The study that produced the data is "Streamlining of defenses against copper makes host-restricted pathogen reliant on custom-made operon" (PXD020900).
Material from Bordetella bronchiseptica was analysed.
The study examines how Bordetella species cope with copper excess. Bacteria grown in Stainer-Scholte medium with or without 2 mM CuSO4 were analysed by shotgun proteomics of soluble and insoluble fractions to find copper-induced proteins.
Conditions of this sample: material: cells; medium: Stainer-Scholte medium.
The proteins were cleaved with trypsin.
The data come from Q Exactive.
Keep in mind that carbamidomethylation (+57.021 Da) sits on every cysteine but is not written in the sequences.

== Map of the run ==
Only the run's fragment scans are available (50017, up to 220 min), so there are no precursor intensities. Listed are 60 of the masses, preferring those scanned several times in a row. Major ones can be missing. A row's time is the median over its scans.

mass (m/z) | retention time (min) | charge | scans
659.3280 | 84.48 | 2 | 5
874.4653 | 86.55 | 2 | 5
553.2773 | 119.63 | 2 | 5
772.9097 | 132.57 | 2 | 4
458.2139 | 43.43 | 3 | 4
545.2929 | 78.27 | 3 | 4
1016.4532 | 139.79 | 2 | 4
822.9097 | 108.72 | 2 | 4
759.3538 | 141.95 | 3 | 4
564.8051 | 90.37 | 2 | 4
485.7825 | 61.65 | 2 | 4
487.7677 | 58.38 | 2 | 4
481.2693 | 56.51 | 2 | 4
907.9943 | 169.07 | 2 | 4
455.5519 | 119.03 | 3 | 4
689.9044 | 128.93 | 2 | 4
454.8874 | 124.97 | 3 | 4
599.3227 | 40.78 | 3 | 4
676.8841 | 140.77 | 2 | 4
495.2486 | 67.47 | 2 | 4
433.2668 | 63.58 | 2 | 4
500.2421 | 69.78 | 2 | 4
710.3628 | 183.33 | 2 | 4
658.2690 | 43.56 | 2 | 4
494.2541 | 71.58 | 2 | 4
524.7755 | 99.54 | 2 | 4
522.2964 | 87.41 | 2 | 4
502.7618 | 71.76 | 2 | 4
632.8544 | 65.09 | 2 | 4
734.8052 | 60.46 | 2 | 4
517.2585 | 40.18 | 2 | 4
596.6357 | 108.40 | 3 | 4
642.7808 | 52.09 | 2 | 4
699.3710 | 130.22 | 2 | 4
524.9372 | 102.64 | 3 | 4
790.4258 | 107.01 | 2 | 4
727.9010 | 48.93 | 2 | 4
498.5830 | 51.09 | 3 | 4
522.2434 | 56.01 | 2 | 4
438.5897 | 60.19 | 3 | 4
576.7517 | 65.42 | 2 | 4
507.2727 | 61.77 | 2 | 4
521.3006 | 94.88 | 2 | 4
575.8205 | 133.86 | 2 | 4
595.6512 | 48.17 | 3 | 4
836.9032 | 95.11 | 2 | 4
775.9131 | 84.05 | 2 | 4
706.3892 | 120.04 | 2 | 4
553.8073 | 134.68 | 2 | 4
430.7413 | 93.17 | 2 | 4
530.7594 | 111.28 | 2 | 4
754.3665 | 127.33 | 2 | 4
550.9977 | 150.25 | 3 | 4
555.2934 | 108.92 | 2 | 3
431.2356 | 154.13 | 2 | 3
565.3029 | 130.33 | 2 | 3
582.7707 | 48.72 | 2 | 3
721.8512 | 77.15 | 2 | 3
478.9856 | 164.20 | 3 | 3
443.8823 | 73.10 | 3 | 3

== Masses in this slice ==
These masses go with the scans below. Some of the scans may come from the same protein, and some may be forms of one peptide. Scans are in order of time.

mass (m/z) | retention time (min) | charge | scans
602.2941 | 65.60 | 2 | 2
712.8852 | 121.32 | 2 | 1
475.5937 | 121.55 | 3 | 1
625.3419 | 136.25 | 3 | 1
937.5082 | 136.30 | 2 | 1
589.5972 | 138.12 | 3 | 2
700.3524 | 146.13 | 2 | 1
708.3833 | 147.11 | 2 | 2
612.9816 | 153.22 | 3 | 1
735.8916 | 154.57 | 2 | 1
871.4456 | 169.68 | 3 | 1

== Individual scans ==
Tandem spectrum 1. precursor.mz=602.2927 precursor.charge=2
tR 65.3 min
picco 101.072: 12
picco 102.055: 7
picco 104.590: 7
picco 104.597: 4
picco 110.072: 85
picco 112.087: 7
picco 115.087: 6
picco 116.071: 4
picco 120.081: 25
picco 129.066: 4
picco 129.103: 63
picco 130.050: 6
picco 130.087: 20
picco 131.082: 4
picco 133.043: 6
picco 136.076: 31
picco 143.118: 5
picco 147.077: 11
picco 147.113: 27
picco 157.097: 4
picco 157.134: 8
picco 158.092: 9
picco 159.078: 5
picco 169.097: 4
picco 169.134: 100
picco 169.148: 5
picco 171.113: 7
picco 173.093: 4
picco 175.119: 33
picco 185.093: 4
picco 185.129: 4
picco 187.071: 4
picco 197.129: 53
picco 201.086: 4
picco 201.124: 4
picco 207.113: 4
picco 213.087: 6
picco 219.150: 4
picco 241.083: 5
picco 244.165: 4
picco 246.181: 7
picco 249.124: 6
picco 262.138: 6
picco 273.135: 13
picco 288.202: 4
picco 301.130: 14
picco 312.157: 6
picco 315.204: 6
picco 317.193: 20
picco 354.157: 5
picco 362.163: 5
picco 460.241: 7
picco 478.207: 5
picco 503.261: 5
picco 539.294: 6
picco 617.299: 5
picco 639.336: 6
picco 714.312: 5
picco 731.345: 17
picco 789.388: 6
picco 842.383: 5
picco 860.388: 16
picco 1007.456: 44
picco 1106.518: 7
Sequences that fit: no peptide assigned

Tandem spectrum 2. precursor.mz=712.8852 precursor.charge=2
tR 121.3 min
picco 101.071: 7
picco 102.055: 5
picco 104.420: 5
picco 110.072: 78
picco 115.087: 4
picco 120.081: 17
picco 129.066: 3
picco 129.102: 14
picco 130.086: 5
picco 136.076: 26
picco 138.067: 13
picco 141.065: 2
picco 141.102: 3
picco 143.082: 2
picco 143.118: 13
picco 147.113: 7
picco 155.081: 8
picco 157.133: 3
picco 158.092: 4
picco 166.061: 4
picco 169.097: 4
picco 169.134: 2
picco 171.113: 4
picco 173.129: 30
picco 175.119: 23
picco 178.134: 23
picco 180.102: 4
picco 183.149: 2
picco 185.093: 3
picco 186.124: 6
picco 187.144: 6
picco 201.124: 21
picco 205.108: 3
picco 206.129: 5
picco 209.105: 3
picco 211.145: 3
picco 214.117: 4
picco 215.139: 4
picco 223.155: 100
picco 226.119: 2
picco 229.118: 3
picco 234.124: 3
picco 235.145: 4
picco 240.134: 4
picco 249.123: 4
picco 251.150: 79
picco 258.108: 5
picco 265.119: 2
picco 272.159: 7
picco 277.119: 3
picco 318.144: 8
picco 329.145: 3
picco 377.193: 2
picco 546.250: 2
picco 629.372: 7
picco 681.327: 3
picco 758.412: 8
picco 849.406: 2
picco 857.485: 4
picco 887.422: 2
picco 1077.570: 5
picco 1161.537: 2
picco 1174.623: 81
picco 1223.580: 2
Sequences that fit:
#1 HLPGYVEQAAALR: 99%
Protein: Glutathione-dependent peroxiredoxin (L490_1097, A0ABR4RBC6)
Peak annotations: 175.119 = y1, 629.372 = y6, 758.412 = y7, 857.485 = y8, 1077.570 = y10, 1174.623 = y11, 251.150 = b2, 158.092 = y1-NH3, 223.155 = a2, 115.087 = int. AA-CO, 143.082 = int. AA, 155.081 = int. PG, 183.149 = int. LP-CO, 201.124 = int. VE-CO, 211.145 = int. LP, 214.117 = int. AAA, 229.118 = int. VE, 258.108 = int. EQ, 318.144 = int. PGY, 329.145 = int. EQA, 101.071 = Q immonium, 102.055 = E immonium, 110.072 = H immonium, 136.076 = Y immonium

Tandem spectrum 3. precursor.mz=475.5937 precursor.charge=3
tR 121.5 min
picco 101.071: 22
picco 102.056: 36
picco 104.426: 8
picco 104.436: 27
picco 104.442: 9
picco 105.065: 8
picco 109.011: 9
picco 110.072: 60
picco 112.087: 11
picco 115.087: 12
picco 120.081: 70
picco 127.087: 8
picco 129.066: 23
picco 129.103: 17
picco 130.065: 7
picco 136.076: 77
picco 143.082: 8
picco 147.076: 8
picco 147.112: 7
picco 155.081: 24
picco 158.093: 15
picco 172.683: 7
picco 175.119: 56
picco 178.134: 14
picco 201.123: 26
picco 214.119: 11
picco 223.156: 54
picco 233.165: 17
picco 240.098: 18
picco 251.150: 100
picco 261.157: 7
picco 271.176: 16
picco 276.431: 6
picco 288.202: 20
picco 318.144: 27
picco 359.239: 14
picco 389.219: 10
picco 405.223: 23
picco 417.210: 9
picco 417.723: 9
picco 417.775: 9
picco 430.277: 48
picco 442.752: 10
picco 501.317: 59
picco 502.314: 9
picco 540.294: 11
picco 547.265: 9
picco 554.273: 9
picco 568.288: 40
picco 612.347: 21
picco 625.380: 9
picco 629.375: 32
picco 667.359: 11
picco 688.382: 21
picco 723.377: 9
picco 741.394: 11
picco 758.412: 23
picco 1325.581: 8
Same neutral mass as scan 2, in a different charge state and at about the same time. Shared peaks include that scan's b2, y1, y6 and y7.
Sequences that fit:
#1 HLPGYVEQAAALR: 99%
Protein: Glutathione-dependent peroxiredoxin (L490_1097, A0ABR4RBC6)
Peak annotations: 175.119 = y1, 288.202 = y2, 359.239 = y3, 430.277 = y4, 501.317 = y5, 629.375 = y6, 758.412 = y7, 251.150 = b2, 405.223 = b4, 568.288 = b5, 667.359 = b6, 158.093 = y1-NH3, 271.176 = y2-NH3, 612.347 = y6-NH3, 741.394 = y7-NH3, 223.156 = a2, 540.294 = a5, 115.087 = int. AA-CO, 127.087 = int. PG-CO, 143.082 = int. AA, 155.081 = int. PG, 214.119 = int. AAA, 318.144 = int. PGY, 417.210 = int. PGYV, 101.071 = Q immonium, 102.056 = E immonium, 110.072 = H immonium, 112.087 = R-NH3 immonium, 136.076 = Y immonium

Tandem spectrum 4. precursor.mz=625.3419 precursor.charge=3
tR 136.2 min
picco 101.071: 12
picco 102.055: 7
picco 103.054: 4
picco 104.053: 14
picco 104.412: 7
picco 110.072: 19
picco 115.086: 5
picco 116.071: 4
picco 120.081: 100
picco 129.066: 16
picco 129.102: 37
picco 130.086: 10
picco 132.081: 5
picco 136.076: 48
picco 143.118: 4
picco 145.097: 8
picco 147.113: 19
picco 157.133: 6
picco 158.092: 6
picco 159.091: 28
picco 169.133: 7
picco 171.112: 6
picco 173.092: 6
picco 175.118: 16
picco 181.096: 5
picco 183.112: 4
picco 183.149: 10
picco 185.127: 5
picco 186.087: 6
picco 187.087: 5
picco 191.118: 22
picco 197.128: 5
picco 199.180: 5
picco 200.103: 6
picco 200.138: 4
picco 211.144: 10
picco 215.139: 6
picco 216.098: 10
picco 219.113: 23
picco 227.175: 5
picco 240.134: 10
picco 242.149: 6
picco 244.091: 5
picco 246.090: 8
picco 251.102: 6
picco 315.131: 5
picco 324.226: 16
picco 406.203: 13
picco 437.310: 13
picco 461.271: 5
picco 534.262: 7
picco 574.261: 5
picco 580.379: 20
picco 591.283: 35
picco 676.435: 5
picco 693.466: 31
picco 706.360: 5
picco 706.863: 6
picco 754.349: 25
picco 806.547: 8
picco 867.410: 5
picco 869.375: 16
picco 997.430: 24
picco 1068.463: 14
Sequences that fit:
#1 KQPLIIIAGADYGQGSSR: 99%
Protein: aconitate hydratase (acnA, A0A0H3LSC0)
Peak annotations: 175.118 = y1, 406.203 = y4, 534.262 = y5, 591.283 = y6, 754.349 = y7, 869.375 = y8, 997.430 = y10, 1068.463 = y11, 580.379 = b5, 693.466 = b6, 806.547 = b7, 158.092 = y1-NH3, 574.261 = y6-NH3, 240.134 = b2-NH3, 120.081 = b2-H2O++, 676.435 = b6-NH3, 129.066 = int. AG, 157.133 = int. IA-CO, 183.149 = int. PL-CO, 185.127 = int. IA, 186.087 = int. GQ, 199.180 = int. LI-CO, 200.103 = int. AGA, 211.144 = int. PL, 227.175 = int. LI, 242.149 = int. IAG, 244.091 = int. GAD, 315.131 = int. AGAD, 324.226 = int. PLI, 437.310 = int. PLII, 101.071 = Q immonium, 136.076 = Y immonium

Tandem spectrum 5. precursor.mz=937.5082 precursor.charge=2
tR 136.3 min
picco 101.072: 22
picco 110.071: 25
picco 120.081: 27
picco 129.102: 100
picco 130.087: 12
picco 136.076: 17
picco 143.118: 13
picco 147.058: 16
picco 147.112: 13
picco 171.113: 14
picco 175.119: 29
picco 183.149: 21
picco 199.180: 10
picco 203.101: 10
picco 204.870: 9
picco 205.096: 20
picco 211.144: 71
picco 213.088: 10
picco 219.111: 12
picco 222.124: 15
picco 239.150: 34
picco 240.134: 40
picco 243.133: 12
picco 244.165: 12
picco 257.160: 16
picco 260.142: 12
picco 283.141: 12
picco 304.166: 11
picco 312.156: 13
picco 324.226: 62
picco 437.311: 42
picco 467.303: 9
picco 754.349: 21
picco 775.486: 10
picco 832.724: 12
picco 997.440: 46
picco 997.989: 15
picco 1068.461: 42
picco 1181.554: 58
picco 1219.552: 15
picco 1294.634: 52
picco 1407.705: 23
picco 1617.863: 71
Same neutral mass as scan 4, at another charge and at about the same time. Recurring here: that scan's y1, y7, y10 and y11.
Sequences that fit:
#1 KQPLIIIAGADYGQGSSR: 90%
Protein: aconitate hydratase (acnA, A0A0H3LSC0)
Peak annotations: 175.119 = y1, 754.349 = y7, 997.440 = y10, 1068.461 = y11, 1181.554 = y12, 1294.634 = y13, 1407.705 = y14, 1617.863 = y16, 257.160 = b2, 467.303 = b4, 239.150 = b2-H2O, 240.134 = b2-NH3, 183.149 = int. PL-CO, 211.144 = int. PL, 324.226 = int. PLI, 437.311 = int. PLII, 101.072 = Q immonium, 136.076 = Y immonium

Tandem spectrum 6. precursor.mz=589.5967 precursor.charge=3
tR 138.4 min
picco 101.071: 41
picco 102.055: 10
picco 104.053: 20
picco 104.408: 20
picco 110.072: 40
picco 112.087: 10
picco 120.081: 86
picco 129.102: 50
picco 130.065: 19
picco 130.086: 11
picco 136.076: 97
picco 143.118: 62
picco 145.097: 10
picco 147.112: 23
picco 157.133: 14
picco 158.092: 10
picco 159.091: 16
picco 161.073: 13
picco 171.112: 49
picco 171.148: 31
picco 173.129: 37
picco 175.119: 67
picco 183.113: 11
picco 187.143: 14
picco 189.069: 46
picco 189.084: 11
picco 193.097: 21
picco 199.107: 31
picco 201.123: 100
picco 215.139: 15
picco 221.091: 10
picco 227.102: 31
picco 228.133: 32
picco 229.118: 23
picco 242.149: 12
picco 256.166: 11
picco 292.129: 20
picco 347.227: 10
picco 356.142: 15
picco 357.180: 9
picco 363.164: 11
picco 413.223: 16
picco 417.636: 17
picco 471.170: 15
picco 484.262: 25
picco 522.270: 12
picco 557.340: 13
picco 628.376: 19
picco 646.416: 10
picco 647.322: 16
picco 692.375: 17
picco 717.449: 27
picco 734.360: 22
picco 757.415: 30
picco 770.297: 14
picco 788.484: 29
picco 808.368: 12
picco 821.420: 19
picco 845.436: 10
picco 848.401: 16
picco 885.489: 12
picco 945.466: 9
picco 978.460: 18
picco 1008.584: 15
Sequences that fit:
#1 MGLPEEDFNSYATHR: 99%
Protein: aconitate hydratase (acnA, A0A0H3LSC0)
Peak annotations: 175.119 = y1, 413.223 = y3, 484.262 = y4, 647.322 = y5, 734.360 = y6, 848.401 = y7, 189.069 = b2, 158.092 = y1-NH3, 161.073 = a2, 356.142 = int. PEE, 471.170 = int. PEED, 102.055 = E immonium, 104.053 = M immonium, 110.072 = H immonium, 112.087 = R-NH3 immonium, 120.081 = F immonium, 136.076 = Y immonium

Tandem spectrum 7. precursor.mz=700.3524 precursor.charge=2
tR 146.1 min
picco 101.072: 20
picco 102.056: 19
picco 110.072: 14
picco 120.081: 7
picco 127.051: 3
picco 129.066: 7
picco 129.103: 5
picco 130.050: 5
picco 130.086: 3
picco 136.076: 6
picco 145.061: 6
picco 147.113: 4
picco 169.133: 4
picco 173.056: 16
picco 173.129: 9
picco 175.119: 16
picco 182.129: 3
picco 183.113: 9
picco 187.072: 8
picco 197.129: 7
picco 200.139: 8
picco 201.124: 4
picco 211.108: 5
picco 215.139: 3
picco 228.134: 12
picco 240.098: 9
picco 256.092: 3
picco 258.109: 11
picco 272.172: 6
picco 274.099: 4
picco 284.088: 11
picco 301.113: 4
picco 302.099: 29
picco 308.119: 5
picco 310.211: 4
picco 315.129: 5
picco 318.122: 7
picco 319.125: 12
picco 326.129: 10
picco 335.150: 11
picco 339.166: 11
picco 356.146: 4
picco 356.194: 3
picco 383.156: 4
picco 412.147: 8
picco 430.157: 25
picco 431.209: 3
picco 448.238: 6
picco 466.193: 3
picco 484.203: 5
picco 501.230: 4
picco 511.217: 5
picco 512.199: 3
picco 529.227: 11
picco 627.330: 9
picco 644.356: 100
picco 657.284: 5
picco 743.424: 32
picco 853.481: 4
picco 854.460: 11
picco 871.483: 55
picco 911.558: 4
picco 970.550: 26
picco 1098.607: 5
Sequences that fit:
#1 DGEQVQVPVICR: 99%
Protein: aconitate hydratase (acnA, A0A0H3LSC0)
Peak annotations: 175.119 = y1, 335.150 = y2, 448.238 = y3, 644.356 = y5, 743.424 = y6, 871.483 = y7, 970.550 = y8, 1098.607 = y9, 173.056 = b2, 302.099 = b3, 430.157 = b4, 529.227 = b5, 657.284 = b6, 318.122 = y2-NH3, 431.209 = y3-NH3, 627.330 = y5-NH3, 854.460 = y7-NH3, 284.088 = b3-H2O, 412.147 = b4-H2O, 511.217 = b5-H2O, 512.199 = b5-NH3, 145.061 = a2, 501.230 = a5, 169.133 = int. VP-CO, 187.072 = int. GE, 197.129 = int. VP, 200.139 = int. QV-CO, 228.134 = int. QV, 240.098 = int. EQ-H2O, 258.109 = int. EQ, 310.211 = int. PVI, 315.129 = int. GEQ, 356.194 = int. QVQ, 101.072 = Q immonium, 102.056 = E immonium

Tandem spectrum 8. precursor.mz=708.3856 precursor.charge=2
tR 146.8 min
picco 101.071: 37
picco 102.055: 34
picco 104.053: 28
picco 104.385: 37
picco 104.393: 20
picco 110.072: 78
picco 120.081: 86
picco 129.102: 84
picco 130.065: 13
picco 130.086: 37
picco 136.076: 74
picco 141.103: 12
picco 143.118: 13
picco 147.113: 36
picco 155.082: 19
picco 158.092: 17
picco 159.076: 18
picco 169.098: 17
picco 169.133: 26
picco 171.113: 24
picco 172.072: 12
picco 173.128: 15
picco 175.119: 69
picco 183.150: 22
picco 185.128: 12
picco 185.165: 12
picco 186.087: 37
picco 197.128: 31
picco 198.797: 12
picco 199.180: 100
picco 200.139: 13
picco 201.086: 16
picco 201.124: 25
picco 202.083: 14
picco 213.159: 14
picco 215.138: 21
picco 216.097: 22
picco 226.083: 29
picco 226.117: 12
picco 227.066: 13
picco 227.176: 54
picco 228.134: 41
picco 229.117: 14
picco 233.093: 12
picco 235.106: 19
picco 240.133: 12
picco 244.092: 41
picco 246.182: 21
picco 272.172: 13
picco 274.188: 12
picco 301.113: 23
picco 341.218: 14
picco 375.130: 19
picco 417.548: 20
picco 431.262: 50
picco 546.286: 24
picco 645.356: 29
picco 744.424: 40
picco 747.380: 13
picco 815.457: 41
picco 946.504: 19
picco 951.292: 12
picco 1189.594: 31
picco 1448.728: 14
Sequences that fit:
#1 LINEMAVVDGQVK: 99%
Protein: aconitate hydratase (acnA, A0A0H3LSC0)
Peak annotations: 147.113 = y1, 246.182 = y2, 431.262 = y4, 546.286 = y5, 645.356 = y6, 744.424 = y7, 815.457 = y8, 946.504 = y9, 1189.594 = y11, 227.176 = b2, 341.218 = b3, 129.102 = y1-H2O, 130.086 = y1-NH3, 199.180 = a2, 301.113 = int. DGQ, 101.071 = Q immonium, 102.055 = E immonium, 104.053 = M immonium

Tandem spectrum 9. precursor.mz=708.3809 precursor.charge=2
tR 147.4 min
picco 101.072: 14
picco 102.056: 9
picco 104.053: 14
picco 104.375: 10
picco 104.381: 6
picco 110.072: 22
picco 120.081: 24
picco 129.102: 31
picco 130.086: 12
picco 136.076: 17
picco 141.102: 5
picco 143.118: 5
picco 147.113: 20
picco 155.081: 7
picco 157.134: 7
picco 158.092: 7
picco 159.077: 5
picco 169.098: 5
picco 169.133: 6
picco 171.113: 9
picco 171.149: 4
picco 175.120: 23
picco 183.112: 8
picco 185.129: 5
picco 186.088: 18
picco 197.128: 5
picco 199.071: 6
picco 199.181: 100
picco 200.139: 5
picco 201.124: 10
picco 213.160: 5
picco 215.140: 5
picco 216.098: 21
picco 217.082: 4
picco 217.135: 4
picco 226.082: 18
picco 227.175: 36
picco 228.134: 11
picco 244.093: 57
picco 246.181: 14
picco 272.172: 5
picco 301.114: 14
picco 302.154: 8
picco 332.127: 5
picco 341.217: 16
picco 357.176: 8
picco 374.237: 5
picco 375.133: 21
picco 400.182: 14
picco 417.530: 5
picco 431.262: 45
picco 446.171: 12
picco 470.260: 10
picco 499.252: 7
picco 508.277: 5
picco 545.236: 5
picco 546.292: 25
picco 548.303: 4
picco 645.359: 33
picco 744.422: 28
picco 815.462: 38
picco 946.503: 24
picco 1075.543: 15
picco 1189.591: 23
The same precursor as scan 8. Shared peaks include scan 8's y2, y4, y5, y6, y7, y8, y9 and y11.
Sequences that fit:
#1 LINEMAVVDGQVK: 99%
Protein: aconitate hydratase (acnA, A0A0H3LSC0)
Peak annotations: 147.113 = y1, 246.181 = y2, 374.237 = y3, 431.262 = y4, 546.292 = y5, 645.359 = y6, 744.422 = y7, 815.462 = y8, 946.503 = y9, 1075.543 = y10, 1189.591 = y11, 227.175 = b2, 341.217 = b3, 470.260 = b4, 129.102 = y1-H2O, 130.086 = y1-NH3, 199.181 = a2, 143.118 = int. AV-CO, 158.092 = int. GQ-CO, 171.113 = int. AV, 186.088 = int. GQ, 200.139 = int. IN-CO, 216.098 = int. NE-CO, 226.082 = int. NE-H2O, 228.134 = int. IN, 244.093 = int. NE, 301.114 = int. DGQ, 302.154 = int. MAV, 332.127 = int. EMA, 357.176 = int. INE, 375.133 = int. NEM, 400.182 = int. VDGQ, 446.171 = int. NEMA, 101.072 = Q immonium, 102.056 = E immonium, 104.053 = M immonium

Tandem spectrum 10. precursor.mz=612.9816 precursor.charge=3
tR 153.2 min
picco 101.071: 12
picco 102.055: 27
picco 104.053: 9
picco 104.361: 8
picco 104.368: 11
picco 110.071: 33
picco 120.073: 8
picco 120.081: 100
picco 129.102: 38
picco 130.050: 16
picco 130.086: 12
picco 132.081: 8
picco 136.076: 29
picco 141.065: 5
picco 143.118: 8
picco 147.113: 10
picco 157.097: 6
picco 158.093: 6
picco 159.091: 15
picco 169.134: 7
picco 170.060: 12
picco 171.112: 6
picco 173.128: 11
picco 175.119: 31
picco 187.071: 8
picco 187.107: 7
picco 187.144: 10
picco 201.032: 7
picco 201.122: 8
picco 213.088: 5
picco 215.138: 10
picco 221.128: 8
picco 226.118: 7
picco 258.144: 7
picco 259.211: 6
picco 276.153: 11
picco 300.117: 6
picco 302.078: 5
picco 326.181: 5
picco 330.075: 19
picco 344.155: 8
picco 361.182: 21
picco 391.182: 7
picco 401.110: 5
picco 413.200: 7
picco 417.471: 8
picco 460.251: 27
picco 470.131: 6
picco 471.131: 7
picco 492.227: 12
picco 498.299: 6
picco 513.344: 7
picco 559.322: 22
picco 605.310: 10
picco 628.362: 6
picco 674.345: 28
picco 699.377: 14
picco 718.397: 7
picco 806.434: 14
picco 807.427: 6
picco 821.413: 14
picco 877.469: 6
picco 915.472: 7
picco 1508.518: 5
Sequences that fit:
#1 KTLGIDGTETFDVVGER: 99%
Protein: aconitate hydratase (acnA, A0A0H3LSC0)
Peak annotations: 175.119 = y1, 361.182 = y3, 460.251 = y4, 559.322 = y5, 674.345 = y6, 821.413 = y7, 513.344 = b5, 628.362 = b6, 915.472 = b9, 158.093 = y1-NH3, 344.155 = y3-NH3, 102.055 = E immonium, 120.081 = F immonium

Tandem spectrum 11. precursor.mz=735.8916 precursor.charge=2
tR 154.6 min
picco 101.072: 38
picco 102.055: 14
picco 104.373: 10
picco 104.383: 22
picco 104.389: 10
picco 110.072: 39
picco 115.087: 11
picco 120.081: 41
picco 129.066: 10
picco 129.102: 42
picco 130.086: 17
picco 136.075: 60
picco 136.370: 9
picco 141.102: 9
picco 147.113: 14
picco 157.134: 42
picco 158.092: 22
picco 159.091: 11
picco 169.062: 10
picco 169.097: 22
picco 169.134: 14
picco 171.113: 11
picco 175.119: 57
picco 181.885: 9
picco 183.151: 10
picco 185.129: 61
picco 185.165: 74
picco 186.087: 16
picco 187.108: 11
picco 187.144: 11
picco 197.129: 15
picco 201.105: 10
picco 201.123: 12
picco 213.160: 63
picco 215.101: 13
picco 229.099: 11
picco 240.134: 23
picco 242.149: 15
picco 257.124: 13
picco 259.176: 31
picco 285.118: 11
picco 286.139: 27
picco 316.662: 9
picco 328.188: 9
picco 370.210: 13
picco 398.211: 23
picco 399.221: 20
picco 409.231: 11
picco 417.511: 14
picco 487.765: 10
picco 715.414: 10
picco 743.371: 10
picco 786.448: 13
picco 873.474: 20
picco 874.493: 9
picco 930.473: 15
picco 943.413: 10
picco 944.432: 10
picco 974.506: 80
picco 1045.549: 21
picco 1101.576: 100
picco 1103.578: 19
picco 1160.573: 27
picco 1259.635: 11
Sequences that fit:
#1 LAGQPMSALLQGER: 99%
Protein: tRNA dimethylallyltransferase (miaA, Q7U383)
Peak annotations: 175.119 = y1, 715.414 = y6, 786.448 = y7, 873.474 = y8, 1101.576 = y10, 185.129 = b2, 242.149 = b3, 370.210 = b4, 158.092 = y1-NH3, 157.134 = a2, 257.124 = int. AGQ, 101.072 = Q immonium, 102.055 = E immonium

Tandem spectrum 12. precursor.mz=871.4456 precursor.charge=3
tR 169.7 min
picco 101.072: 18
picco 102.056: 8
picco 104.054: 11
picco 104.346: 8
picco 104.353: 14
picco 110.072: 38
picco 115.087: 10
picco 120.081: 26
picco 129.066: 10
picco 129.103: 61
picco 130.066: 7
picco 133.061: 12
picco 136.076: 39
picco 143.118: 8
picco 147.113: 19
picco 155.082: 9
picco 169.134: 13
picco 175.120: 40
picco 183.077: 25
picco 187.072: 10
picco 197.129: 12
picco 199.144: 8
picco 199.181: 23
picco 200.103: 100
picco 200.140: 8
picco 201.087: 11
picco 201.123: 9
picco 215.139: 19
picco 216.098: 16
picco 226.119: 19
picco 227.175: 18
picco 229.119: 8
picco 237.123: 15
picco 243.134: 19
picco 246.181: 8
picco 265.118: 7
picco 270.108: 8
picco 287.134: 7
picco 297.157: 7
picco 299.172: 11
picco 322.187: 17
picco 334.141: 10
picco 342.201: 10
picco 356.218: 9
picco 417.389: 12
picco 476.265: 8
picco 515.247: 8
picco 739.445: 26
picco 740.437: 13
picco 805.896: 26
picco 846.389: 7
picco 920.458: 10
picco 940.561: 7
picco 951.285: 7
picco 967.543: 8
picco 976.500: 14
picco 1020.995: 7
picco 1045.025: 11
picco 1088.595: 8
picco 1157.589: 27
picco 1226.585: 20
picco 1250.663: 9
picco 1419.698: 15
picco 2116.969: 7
Sequences that fit:
#1 AQVPQHLLDIRDPAQSYSAAEFR: 90%
Protein: tRNA dimethylallyltransferase (miaA, Q7U383)
Peak annotations: 175.120 = y1, 322.187 = y2, 226.119 = y3++, 297.157 = y5++, 1226.585 = y11, 805.896 = y14++, 976.500 = y17++, 1045.025 = y18++, 1157.589 = y20++, 200.103 = b2, 299.172 = b3, 183.077 = b2-NH3, 169.134 = int. VP-CO, 197.129 = int. VP, 199.181 = int. LL-CO, 201.087 = int. AE, 201.123 = int. LD-CO, 216.098 = int. QS, 227.175 = int. LL, 229.119 = int. LD, 287.134 = int. AQS, 342.201 = int. LLD, 476.265 = int. PQHL, 101.072 = Q immonium, 102.056 = E immonium, 110.072 = H immonium, 120.081 = F immonium, 136.076 = Y immonium

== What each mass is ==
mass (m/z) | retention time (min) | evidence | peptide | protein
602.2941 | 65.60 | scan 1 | unassigned | -
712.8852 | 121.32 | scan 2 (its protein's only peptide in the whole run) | HLPGYVEQAAALR | Glutathione-dependent peroxiredoxin (A0ABR4RBC6) (rests on one peptide)
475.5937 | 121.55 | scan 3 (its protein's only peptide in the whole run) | HLPGYVEQAAALR | Glutathione-dependent peroxiredoxin (A0ABR4RBC6) (rests on one peptide)
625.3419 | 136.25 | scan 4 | KQPLIIIAGADYGQGSSR | acnA
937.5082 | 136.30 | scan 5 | KQPLIIIAGADYGQGSSR | acnA
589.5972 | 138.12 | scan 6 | MGLPEEDFNSYATHR | acnA
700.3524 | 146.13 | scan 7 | DGEQVQVPVICR | acnA
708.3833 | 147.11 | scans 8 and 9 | LINEMAVVDGQVK | acnA
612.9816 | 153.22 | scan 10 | KTLGIDGTETFDVVGER | acnA
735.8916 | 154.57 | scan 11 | LAGQPMSALLQGER | miaA
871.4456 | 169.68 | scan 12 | AQVPQHLLDIRDPAQSYSAAEFR | miaA

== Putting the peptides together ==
- Scans 4, 5, 6, 7, 8, 9 and 10: 5 peptides of aconitate hydratase (acnA, A0A0H3LSC0). These scans cover residues 695-709, 725-737, 764-781, 826-842 and 856-867 of its 897 residues.
- Scans 11 and 12: 2 peptides of tRNA dimethylallyltransferase (miaA, Q7U383). These scans cover residues 57-79 and 171-184 of its 313 residues.